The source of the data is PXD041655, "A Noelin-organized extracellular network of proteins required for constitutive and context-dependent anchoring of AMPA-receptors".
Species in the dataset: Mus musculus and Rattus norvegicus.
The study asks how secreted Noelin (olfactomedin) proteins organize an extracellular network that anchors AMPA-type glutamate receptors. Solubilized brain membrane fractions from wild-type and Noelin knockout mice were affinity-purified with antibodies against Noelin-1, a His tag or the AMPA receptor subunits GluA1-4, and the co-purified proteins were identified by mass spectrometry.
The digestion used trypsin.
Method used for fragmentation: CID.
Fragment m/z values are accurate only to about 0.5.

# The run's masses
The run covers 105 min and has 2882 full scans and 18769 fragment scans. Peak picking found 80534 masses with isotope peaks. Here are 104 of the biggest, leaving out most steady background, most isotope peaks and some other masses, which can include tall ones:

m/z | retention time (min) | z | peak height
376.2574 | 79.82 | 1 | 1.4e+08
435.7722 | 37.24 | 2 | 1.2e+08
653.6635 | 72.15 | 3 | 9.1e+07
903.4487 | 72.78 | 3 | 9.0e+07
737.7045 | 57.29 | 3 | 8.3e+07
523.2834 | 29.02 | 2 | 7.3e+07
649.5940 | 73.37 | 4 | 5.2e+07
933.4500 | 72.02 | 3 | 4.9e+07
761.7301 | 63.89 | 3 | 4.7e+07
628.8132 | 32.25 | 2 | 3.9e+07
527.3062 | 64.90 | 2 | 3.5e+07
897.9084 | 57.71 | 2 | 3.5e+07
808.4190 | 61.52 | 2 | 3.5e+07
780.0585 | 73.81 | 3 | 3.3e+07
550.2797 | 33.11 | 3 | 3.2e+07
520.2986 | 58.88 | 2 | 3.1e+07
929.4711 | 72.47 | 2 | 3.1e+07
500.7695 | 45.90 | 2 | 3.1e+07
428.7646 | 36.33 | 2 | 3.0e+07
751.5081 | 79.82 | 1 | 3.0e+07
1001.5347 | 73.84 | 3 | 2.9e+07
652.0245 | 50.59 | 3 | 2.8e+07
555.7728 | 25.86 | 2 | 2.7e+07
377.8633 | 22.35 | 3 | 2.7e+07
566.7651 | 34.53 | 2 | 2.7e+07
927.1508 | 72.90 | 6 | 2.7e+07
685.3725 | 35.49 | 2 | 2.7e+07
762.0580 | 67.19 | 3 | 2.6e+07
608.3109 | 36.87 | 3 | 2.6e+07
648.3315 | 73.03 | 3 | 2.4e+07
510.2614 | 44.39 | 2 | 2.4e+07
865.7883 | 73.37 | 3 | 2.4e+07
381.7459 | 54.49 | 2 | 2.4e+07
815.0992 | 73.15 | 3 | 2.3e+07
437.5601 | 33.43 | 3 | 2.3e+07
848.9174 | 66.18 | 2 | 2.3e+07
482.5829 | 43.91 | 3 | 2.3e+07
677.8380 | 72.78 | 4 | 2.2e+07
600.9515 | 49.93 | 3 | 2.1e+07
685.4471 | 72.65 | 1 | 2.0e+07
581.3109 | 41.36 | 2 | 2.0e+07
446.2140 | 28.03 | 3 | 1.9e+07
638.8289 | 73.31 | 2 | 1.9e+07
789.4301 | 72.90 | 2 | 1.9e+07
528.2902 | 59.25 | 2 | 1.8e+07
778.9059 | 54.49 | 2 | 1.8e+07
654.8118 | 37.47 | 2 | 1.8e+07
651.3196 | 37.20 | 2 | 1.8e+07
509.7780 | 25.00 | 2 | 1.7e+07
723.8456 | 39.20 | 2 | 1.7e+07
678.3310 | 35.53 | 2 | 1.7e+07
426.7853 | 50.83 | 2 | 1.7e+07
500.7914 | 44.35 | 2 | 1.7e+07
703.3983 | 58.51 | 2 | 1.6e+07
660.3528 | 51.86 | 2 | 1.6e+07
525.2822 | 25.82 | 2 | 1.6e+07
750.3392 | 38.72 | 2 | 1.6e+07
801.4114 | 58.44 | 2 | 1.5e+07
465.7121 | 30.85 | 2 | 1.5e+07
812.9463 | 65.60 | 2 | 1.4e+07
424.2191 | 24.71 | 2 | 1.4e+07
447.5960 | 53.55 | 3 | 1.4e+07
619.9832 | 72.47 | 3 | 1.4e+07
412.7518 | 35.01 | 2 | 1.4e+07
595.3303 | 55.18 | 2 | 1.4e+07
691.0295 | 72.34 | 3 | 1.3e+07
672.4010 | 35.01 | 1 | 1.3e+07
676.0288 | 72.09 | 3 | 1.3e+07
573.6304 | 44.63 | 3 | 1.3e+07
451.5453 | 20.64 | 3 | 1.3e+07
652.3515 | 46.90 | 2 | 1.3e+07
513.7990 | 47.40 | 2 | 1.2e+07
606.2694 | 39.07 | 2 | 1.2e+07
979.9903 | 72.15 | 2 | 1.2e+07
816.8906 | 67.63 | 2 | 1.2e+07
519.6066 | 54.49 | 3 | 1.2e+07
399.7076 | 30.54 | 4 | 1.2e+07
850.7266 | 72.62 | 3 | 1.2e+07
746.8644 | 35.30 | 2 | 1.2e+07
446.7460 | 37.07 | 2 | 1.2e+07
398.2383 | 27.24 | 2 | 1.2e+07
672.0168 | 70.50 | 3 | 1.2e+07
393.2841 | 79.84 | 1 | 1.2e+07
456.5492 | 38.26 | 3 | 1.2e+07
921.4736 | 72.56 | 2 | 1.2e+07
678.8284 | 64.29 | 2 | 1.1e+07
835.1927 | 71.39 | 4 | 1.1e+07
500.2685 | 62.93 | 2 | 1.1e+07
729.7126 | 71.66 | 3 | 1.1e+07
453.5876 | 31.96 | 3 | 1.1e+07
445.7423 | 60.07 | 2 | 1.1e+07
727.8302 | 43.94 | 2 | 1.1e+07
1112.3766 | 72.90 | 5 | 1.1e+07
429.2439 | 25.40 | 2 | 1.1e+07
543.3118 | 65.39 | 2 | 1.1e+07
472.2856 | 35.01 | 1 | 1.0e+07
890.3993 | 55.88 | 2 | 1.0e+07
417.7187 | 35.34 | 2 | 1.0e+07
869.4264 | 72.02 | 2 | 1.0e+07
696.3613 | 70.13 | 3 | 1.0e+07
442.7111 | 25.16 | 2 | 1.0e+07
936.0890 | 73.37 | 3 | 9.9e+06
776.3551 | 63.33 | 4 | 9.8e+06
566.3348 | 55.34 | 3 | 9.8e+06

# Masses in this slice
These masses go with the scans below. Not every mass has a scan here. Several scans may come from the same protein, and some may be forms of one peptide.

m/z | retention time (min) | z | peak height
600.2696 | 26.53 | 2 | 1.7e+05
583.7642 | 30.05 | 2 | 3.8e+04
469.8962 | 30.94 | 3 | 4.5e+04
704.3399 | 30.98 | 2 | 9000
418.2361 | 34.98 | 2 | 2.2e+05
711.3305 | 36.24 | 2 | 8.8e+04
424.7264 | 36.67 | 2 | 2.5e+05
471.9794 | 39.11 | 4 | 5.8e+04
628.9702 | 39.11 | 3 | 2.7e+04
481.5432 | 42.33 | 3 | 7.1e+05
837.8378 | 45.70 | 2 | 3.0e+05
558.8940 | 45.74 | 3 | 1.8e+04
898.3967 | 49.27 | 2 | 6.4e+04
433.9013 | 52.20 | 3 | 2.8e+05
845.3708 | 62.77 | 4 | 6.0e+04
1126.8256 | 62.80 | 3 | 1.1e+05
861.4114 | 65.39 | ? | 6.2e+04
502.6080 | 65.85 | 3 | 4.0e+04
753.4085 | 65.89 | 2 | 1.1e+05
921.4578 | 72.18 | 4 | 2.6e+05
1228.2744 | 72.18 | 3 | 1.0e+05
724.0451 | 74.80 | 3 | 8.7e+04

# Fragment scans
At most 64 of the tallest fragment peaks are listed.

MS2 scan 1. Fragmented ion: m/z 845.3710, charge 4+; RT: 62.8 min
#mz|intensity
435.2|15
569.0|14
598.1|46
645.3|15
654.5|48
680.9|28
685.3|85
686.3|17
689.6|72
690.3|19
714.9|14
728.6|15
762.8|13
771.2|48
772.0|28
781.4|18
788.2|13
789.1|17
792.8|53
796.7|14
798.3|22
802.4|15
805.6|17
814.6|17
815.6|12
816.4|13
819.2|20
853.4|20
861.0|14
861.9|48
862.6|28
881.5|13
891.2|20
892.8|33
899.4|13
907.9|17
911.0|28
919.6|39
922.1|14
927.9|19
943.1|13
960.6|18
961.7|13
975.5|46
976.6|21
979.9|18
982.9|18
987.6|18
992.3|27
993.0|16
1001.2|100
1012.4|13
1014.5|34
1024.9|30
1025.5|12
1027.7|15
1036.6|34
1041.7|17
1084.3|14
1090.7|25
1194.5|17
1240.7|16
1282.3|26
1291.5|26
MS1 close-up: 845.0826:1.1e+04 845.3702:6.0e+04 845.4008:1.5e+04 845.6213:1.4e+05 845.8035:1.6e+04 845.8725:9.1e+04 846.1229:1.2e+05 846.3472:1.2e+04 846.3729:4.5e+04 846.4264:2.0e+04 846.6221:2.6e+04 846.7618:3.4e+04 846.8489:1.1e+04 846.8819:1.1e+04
Ions assigned:
| m/z | ion |
|---|---|
| 435.2 | y3 |
| 598.1 | y4 |
| 654.5 | b11++ |
| 685.3 | y5 |
| 686.3 | y5 13C |
| 689.6 | b12++ |
| 771.2 | b13++ |
| 798.3 | y6 |
| 861.9 | y15++ |
| 891.2 | b7 |
| 899.4 | y7 |
| 919.6 | y16++ |
| 975.5 | b17++ |
| 1001.2 | y17++ |
| 1014.5 | y8 |
| 1024.9 | b18++ |
| 1036.6 | y18++ |
| 1090.7 | b19++ |
| 1194.5 | b10 |
| 1240.7 | b22++ |
| 1291.5 | b23++ |
Match: YFHC[Carbamidomethyl]PADSSELAYDPPVVMNADTLSYC[Carbamidomethyl]QK
Posterior probability: 99%
Close rivals: nothing close

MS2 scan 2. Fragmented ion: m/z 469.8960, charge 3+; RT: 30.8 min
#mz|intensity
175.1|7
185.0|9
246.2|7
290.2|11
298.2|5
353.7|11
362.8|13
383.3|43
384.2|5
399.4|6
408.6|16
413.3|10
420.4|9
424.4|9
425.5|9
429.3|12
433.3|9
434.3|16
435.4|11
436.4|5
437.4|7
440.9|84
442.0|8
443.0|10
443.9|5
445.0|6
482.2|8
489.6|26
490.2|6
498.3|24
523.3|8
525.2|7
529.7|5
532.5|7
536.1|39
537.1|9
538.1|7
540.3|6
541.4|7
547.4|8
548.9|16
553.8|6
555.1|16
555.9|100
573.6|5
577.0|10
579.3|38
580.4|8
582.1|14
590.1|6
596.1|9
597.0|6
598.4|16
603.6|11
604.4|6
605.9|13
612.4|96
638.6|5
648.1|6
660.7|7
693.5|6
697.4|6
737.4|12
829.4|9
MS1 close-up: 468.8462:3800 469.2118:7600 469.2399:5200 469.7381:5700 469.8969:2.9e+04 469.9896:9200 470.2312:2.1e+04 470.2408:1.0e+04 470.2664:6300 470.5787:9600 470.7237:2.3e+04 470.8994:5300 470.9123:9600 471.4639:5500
Ions assigned:
| m/z | ion |
|---|---|
| 175.1 | y1 |
| 185.0 | b2 |
| 246.2 | y2 |
| 290.2 | y7+++ or y5++ |
| 298.2 | b3 |
| 383.3 | y3 |
| 384.2 | y3 13C |
| 413.3 | b4 |
| 434.3 | y7++ |
| 440.9 | y11+++ |
| 482.2 | y4 |
| 498.3 | y8++ |
| 523.3 | b5-H2O |
| 541.4 | b5 |
| 555.9 | y9++ |
| 579.3 | y5 |
| 580.4 | y5 13C |
| 582.1 | b10++ |
| 612.4 | y10++ |
| 693.5 | y6 |
| 829.4 | b7 |
Match: SPIDQC[Propionamide]NPVHAR
Posterior probability: 90%
Close rivals: nothing close

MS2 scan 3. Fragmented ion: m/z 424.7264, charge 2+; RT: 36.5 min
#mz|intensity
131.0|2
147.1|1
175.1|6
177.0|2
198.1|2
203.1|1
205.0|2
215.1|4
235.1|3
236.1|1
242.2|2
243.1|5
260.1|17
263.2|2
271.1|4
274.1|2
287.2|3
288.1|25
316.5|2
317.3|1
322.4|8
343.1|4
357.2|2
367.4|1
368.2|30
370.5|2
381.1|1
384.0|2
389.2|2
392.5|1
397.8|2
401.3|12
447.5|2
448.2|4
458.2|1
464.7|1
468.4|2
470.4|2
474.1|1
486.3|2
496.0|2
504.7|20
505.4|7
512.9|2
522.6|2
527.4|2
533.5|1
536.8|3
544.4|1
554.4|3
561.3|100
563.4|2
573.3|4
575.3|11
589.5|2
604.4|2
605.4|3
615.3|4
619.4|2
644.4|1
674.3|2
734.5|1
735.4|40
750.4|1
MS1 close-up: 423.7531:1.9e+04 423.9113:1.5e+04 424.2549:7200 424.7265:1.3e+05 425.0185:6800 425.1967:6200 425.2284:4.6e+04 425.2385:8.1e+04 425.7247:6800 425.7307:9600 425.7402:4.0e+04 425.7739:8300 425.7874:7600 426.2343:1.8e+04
Ions assigned:
| m/z | ion |
|---|---|
| 175.1 | b2 |
| 274.1 | b3 |
| 287.2 | y3-H2O |
| 288.1 | y3-NH3 or y6++ |
| 527.4 | b6-NH3 |
| 575.3 | y6 |
| 615.3 | b7 |
Match: SSVNGVASK
Posterior probability: 80%
Close rivals: MVGIC[Carbamidomethyl]LR (prob. 15%)
Another sequence also explains some of the peaks.

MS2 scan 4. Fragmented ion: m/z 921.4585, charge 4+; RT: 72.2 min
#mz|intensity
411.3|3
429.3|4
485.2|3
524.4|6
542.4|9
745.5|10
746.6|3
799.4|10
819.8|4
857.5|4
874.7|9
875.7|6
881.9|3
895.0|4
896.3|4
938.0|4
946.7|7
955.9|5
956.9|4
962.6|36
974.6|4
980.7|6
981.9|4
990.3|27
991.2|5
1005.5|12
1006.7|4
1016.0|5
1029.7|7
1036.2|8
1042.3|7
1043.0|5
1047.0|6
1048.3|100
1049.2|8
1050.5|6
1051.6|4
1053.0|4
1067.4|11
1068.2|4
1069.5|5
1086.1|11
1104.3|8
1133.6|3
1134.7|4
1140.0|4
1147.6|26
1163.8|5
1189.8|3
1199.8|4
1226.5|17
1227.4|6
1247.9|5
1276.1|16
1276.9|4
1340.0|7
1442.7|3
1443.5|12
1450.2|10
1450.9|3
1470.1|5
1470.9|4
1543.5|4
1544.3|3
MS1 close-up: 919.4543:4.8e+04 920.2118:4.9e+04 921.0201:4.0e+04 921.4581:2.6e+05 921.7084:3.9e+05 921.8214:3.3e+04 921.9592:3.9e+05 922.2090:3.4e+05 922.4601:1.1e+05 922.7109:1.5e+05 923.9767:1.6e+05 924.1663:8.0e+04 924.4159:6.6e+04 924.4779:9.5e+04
Ions assigned:
| m/z | ion |
|---|---|
| 411.3 | b4-H2O |
| 429.3 | b4 |
| 524.4 | b5-H2O |
| 542.4 | b5 |
| 745.5 | y6 |
| 746.6 | y6 13C |
| 799.4 | b7 |
| 857.5 | y7-NH3 |
| 874.7 | y7 |
| 875.7 | y7 13C |
| 946.7 | y16++ |
| 962.6 | y26+++ |
| 990.3 | y17++ |
| 1005.5 | y8 |
| 1048.3 | y28+++ |
| 1104.3 | y19++ |
| 1133.6 | y9 |
| 1226.5 | b23++ |
| 1442.7 | y26++ |
Match: LSVEIPC[Carbamidomethyl]PPPVSEADLSTDEKGEVQMEFIQLPK
Posterior probability: 90%
Close rivals: LSVEIPC[Carbamidomethyl]PPPVSEADSSIDEKAEVQMEFIQLPK (prob. 5%)
Another sequence also explains some of the peaks.

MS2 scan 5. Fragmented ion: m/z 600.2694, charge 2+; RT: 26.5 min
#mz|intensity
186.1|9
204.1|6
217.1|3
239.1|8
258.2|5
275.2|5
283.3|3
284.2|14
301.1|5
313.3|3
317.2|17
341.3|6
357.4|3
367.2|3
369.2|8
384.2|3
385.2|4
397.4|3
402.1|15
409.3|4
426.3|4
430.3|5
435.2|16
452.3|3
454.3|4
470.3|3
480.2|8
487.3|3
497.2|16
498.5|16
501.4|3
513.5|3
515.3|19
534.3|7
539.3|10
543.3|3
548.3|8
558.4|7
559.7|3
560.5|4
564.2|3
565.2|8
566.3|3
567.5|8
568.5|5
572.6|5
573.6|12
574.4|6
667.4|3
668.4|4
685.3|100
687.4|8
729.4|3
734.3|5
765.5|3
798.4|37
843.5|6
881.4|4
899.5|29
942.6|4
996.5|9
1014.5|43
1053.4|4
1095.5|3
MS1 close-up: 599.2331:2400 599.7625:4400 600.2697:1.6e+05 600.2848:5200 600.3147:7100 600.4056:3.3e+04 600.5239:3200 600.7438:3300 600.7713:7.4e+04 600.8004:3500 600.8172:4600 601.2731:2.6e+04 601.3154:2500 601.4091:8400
Compared with scan 1, the neutral mass is about 2178.93 Da lighter. Shared peaks include scan 1's y3, y5, y6, y7 and y8.
Ions assigned:
| m/z | ion |
|---|---|
| 186.1 | b2 |
| 258.2 | y2-NH3 |
| 275.2 | y2 |
| 283.3 | b3-H2O |
| 284.2 | b3-NH3 |
| 301.1 | b3 |
| 384.2 | b4-H2O |
| 385.2 | b4-NH3 |
| 402.1 | b4 |
| 435.2 | y3 |
| 497.2 | b5-H2O |
| 515.3 | b5 |
| 543.3 | y9++ |
| 667.4 | y5-H2O |
| 668.4 | y5-NH3 |
| 685.3 | y5 |
| 765.5 | b7 |
| 798.4 | y6 |
| 881.4 | y7-H2O |
| 899.5 | y7 |
| 996.5 | y8-H2O |
| 1014.5 | y8 |
| 1053.4 | b9 |
Match: NADTLSYC[Carbamidomethyl]QK
Posterior probability: 99%
Close rivals: nothing close

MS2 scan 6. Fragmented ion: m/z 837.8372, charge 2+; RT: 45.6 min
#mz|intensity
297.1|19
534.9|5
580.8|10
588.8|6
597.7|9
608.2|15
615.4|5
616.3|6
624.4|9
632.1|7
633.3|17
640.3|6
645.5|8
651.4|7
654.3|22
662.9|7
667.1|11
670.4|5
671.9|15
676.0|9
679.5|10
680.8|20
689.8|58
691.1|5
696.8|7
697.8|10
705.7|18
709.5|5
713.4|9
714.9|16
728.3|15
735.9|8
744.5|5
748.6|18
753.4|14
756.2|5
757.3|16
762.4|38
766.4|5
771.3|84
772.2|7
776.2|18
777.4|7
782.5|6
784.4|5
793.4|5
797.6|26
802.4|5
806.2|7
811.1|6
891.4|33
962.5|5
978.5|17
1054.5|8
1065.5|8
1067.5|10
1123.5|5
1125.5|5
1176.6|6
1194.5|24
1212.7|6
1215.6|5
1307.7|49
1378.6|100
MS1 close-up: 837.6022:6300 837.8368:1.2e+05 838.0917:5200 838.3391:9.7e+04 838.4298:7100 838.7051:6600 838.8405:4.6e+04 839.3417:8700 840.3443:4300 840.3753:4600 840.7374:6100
Relative to scan 1, the neutral mass is about 1703.80 Da lighter. Shared peaks include that scan's b7, b10, b11++, b12++ and b13++.
Ions assigned:
| m/z | ion |
|---|---|
| 297.1 | y2 |
| 608.2 | b4 |
| 654.3 | b11++ |
| 679.5 | y6-H2O |
| 689.8 | b12++ |
| 748.6 | a6 |
| 766.4 | y7-H2O |
| 771.3 | b13++ |
| 776.2 | b6 |
| 777.4 | b6 13C |
| 784.4 | y7 |
| 891.4 | b7 |
| 978.5 | b8 |
| 1065.5 | b9 |
| 1067.5 | y10 |
| 1176.6 | b10-H2O |
| 1194.5 | b10 |
| 1307.7 | b11 |
| 1378.6 | b12 |
Match: YFHC[Carbamidomethyl]PADSSELAYD
Posterior probability: 99%
Close rivals: nothing close

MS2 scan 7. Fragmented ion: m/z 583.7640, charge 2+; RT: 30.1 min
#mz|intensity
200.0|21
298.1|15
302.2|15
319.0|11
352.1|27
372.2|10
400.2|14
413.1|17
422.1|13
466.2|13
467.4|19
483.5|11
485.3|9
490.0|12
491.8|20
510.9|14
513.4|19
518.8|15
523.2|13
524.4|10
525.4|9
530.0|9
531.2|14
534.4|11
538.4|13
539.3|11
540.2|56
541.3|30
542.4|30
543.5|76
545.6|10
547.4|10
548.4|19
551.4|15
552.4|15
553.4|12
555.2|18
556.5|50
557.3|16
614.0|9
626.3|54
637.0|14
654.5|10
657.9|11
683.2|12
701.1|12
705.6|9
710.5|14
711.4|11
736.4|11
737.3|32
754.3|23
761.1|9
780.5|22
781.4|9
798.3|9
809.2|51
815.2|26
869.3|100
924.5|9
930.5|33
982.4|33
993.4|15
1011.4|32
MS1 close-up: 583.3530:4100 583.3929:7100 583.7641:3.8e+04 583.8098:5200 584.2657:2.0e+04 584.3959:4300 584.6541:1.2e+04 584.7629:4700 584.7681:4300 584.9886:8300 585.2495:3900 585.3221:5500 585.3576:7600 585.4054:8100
Relative to scan 2, the neutral mass is about 241.15 Da lighter. The peaks in common include scan 2's b3 and b4. Shifted by that mass, divided by the ion's charge: that scan's y10++ to 491.8 (y8++ here).
Ions assigned:
| m/z | ion |
|---|---|
| 298.1 | b3 |
| 352.1 | y3 |
| 413.1 | b4 |
| 466.2 | y4 |
| 491.8 | y8++ |
| 523.2 | b5-H2O |
| 540.2 | y9++ |
| 626.3 | y5 |
| 683.2 | b6-H2O |
| 754.3 | y6 |
| 815.2 | b7 |
| 869.3 | y7 |
| 982.4 | y8 |
| 993.4 | b9-H2O |
| 1011.4 | b9 |
Match: SPIDQC[Carbamidomethyl]NPVH
Posterior probability: 99%
Close rivals: nothing close

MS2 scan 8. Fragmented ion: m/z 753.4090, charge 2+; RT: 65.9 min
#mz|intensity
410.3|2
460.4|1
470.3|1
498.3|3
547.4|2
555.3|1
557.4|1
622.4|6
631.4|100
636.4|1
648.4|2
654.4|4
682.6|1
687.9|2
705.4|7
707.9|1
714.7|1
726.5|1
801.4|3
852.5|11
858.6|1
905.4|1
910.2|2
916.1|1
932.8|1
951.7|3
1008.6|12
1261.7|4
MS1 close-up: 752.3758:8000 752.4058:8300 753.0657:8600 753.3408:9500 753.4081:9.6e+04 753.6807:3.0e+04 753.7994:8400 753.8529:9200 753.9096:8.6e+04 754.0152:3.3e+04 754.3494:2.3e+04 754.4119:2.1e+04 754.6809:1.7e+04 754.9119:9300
Ions assigned:
| m/z | ion |
|---|---|
| 498.3 | b5 |
| 547.4 | y5 |
| 555.3 | b6 |
| 622.4 | y13-H2O++ |
| 631.4 | y13++ or y6-NH3 |
| 636.4 | b7-H2O |
| 648.4 | y6 |
| 654.4 | b7 |
| 705.4 | y7 |
| 801.4 | b8 |
| 852.5 | y8 |
| 951.7 | y9 |
| 1008.6 | y10 |
| 1261.7 | y13 |
Match: MLPGVGVFGTSLTAR
Posterior probability: 99%
Close rivals: nothing close

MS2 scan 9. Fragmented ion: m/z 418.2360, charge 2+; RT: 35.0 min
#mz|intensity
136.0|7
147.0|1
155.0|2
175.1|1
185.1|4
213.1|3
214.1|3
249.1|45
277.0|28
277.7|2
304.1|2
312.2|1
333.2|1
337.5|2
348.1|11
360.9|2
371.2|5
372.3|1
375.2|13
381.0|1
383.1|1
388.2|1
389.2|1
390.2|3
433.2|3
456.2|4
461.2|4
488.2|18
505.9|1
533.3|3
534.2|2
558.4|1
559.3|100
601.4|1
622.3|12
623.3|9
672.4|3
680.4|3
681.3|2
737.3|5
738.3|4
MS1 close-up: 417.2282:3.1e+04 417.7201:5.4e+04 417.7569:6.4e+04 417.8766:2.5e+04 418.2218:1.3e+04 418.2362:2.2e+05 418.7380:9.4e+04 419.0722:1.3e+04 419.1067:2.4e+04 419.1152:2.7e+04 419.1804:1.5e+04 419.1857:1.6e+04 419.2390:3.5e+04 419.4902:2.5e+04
Ions assigned:
| m/z | ion |
|---|---|
| 175.1 | y1 |
| 249.1 | a2 |
| 277.0 | b2 |
| 304.1 | y2 |
| 348.1 | b3 |
| 375.2 | y3 |
| 433.2 | a4 |
| 461.2 | b4 |
| 488.2 | y4 |
| 559.3 | y5 |
| 672.4 | y6 |
Match: YLALAER
Posterior probability: 99%
Close rivals: nothing close

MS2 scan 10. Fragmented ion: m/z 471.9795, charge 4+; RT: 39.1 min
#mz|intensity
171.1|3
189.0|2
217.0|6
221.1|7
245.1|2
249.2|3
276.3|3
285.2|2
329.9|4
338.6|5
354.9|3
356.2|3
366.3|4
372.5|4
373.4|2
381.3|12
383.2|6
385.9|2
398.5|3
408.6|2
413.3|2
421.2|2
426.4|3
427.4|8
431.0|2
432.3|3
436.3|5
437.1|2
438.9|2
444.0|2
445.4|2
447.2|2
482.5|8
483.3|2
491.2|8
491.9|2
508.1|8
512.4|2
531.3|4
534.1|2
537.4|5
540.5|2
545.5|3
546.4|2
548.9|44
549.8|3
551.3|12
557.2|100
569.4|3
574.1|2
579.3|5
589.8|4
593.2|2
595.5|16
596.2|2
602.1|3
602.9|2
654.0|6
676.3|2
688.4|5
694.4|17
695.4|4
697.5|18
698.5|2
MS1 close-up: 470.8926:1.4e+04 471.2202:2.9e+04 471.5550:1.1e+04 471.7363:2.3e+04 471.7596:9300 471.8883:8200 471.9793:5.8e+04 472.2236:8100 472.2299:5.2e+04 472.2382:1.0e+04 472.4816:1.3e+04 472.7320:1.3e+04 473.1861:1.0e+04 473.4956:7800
Ions assigned:
| m/z | ion |
|---|---|
| 189.0 | a2 |
| 217.0 | b2 |
| 383.2 | y3 |
| 427.4 | y7++ |
| 491.2 | y8++ |
| 548.9 | y9++ |
| 557.2 | y14+++ |
| 595.5 | y15+++ |
| 697.5 | y12++ |
Match: TDFKSPIDQC[Carbamidomethyl]NPVHAR
Posterior probability: 99%
Close rivals: nothing close

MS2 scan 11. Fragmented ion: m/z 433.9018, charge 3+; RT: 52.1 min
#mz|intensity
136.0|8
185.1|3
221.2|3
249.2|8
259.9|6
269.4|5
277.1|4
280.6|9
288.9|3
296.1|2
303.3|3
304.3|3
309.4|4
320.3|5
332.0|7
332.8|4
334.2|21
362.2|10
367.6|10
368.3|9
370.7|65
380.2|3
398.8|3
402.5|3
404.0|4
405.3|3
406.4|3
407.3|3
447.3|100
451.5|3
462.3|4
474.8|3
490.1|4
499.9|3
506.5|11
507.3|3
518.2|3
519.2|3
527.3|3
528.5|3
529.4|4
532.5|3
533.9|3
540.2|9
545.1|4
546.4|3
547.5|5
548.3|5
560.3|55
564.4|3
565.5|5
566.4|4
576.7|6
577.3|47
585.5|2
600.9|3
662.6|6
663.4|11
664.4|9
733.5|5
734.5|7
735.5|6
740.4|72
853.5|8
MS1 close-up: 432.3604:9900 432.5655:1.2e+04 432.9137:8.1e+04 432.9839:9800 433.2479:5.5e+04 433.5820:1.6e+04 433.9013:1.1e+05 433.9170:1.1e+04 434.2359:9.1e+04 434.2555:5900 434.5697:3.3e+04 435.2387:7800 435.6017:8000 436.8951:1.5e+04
Ions assigned:
| m/z | ion |
|---|---|
| 136.0 | immonium Y |
| 320.3 | a3 |
| 367.6 | y9+++ or b7++ |
| 447.3 | b4 |
| 577.3 | b10++ |
| 663.4 | b6 |
| 734.5 | b7 |
| 853.5 | y7 |
Match: EAFVT[Formyl]SAYKKK
Posterior probability: 15%
Close rivals: EAFVTS[Formyl]AYKKK (prob. 15%); EAFVTSAYKK[Formyl]K (prob. 5%)
Positional isomers that this scan does not fully resolve.

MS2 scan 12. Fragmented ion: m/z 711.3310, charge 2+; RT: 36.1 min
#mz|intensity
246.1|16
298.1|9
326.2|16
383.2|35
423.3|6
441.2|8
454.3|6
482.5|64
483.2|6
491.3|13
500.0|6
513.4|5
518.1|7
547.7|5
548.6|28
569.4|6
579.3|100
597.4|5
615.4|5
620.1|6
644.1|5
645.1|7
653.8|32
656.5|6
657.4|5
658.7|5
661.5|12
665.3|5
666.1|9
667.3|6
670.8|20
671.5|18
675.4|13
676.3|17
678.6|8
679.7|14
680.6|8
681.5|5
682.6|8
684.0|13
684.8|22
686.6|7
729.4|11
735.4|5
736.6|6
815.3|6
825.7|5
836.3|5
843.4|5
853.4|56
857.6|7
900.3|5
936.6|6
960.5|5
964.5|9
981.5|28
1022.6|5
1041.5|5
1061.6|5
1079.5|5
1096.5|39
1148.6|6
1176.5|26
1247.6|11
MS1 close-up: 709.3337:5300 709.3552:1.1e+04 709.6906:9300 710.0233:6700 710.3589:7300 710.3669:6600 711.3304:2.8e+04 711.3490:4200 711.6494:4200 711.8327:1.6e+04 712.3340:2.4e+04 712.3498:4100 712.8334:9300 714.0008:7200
Compared with scan 2, the neutral mass is about 13.98 Da heavier. Shared peaks include scan 2's y2, y3, y4 and y5. Shifted by that mass: scan 2's b7 to 843.4.
Ions assigned:
| m/z | ion |
|---|---|
| 246.1 | y2 |
| 298.1 | a3 |
| 326.2 | b3 |
| 383.2 | y3 |
| 423.3 | b4-H2O |
| 441.2 | b4 |
| 482.5 | y4 |
| 491.3 | y8++ |
| 569.4 | b5 |
| 579.3 | y5 |
| 653.8 | y11++ |
| 675.4 | y6-H2O |
| 676.3 | y6-NH3 |
| 729.4 | b6 |
| 843.4 | b7 |
| 853.4 | y7 |
| 964.5 | y8-NH3 |
| 981.5 | y8 |
| 1022.6 | b9-NH3 |
| 1079.5 | y9-NH3 |
| 1096.5 | y9 |
| 1148.6 | a10 |
| 1176.5 | b10 |
| 1247.6 | b11 |
Match: [Formyl]-SPIDQC[Carbamidomethyl]NPVHAR
Posterior probability: 75%
Close rivals: S[Formyl]PIDQC[Carbamidomethyl]NPVHAR (prob. 10%)
Positional isomers that this scan does not fully resolve.

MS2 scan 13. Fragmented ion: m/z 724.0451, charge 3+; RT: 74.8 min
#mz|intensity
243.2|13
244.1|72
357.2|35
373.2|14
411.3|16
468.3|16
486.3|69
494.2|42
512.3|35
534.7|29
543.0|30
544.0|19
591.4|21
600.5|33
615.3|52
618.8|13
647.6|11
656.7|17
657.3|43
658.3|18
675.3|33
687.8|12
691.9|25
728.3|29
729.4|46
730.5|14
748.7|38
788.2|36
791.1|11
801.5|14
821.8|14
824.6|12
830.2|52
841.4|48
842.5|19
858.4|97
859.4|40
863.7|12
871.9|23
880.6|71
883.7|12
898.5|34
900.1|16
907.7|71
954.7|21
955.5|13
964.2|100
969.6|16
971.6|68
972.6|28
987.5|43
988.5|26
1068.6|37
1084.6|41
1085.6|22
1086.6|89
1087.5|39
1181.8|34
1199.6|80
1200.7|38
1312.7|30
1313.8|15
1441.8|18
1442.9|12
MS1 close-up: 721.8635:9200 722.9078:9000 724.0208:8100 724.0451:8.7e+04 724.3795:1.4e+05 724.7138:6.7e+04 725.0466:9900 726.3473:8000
Ions assigned:
| m/z | ion |
|---|---|
| 244.1 | y2 |
| 357.2 | y3 |
| 411.3 | b4 |
| 468.3 | y4-H2O |
| 486.3 | y4 |
| 494.2 | b9++ or b5-H2O |
| 512.3 | b5 |
| 543.0 | y9++ |
| 591.4 | b11-H2O++ |
| 600.5 | b11++ |
| 615.3 | y5 |
| 656.7 | b12++ |
| 675.3 | b6 |
| 691.9 | y12++ |
| 729.4 | y6 |
| 730.5 | y6 13C |
| 748.7 | y13++ |
| 788.2 | b7 |
| 830.2 | y14++ |
| 858.4 | y7 |
| 859.4 | y7 13C |
| 880.6 | y15++ |
| 907.7 | b16++ |
| 955.5 | b17-H2O++ or b17-NH3++ |
| 964.2 | b17++ |
| 971.6 | y8 |
| 972.6 | y8 13C |
| 987.5 | b9 |
| 988.5 | b9 13C |
| 1084.6 | y9 |
| 1085.6 | y9 13C |
| 1086.6 | b10 |
| 1087.5 | b10 13C |
| 1199.6 | b11 |
| 1200.7 | b11 13C |
| 1312.7 | b12 |
| 1313.8 | b12 13C |
| 1441.8 | b13 |
| 1442.9 | b13 13C |
Match: [Gln->pyro-Glu]-QGLETYLQAVILENEELPK
Posterior probability: 99%
Close rivals: nothing close

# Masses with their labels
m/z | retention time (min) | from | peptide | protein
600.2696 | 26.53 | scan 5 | NADTLSYC[Carbamidomethyl]QK | Cnih3
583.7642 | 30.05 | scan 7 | SPIDQC[Carbamidomethyl]NPVH | Cnih3
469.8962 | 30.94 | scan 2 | SPIDQC[Propionamide]NPVHAR | Cnih3
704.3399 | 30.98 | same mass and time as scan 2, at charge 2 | SPIDQC[Propionamide]NPVHAR | Cnih3
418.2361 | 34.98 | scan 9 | YLALAER | Wrap73
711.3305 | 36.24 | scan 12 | [Formyl]-SPIDQC[Carbamidomethyl]NPVHAR (site uncertain) | Cnih3
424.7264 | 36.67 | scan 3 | SSVNGVASK (uncertain) | -
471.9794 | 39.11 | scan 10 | TDFKSPIDQC[Carbamidomethyl]NPVHAR | Cnih3
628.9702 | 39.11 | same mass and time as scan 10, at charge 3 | TDFKSPIDQC[Carbamidomethyl]NPVHAR | Cnih3
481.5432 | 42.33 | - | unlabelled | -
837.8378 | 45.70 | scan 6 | YFHC[Carbamidomethyl]PADSSELAYD | Cnih3
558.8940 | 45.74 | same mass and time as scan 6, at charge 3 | YFHC[Carbamidomethyl]PADSSELAYD | Cnih3
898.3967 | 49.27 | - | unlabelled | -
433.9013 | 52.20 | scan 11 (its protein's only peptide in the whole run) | EAFVT[Formyl]SAYKKK (only a guess) | Nsrp1, if the peptide is right (rests on one peptide)
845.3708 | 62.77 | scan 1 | YFHC[Carbamidomethyl]PADSSELAYDPPVVMNADTLSYC[Carbamidomethyl]QK | Cnih3
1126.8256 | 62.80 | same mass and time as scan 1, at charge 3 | YFHC[Carbamidomethyl]PADSSELAYDPPVVMNADTLSYC[Carbamidomethyl]QK | Cnih3
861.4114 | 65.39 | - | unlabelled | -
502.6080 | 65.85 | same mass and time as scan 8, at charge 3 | MLPGVGVFGTSLTAR | Gfod1
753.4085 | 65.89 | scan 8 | MLPGVGVFGTSLTAR | Gfod1
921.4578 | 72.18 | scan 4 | LSVEIPC[Carbamidomethyl]PPPVSEADLSTDEKGEVQMEFIQLPK | Map2
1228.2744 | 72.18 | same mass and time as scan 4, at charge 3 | LSVEIPC[Carbamidomethyl]PPPVSEADLSTDEKGEVQMEFIQLPK | Map2
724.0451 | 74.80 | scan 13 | [Gln->pyro-Glu]-QGLETYLQAVILENEELPK | Snx24

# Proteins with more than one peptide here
- Scans 1, 2, 5, 6, 7, 10 and 12: 6 peptides of Protein cornichon homolog 3 (Cnih3, Q6ZWS4). These scans cover residues 36-51 and 105-133 of its 160 residues.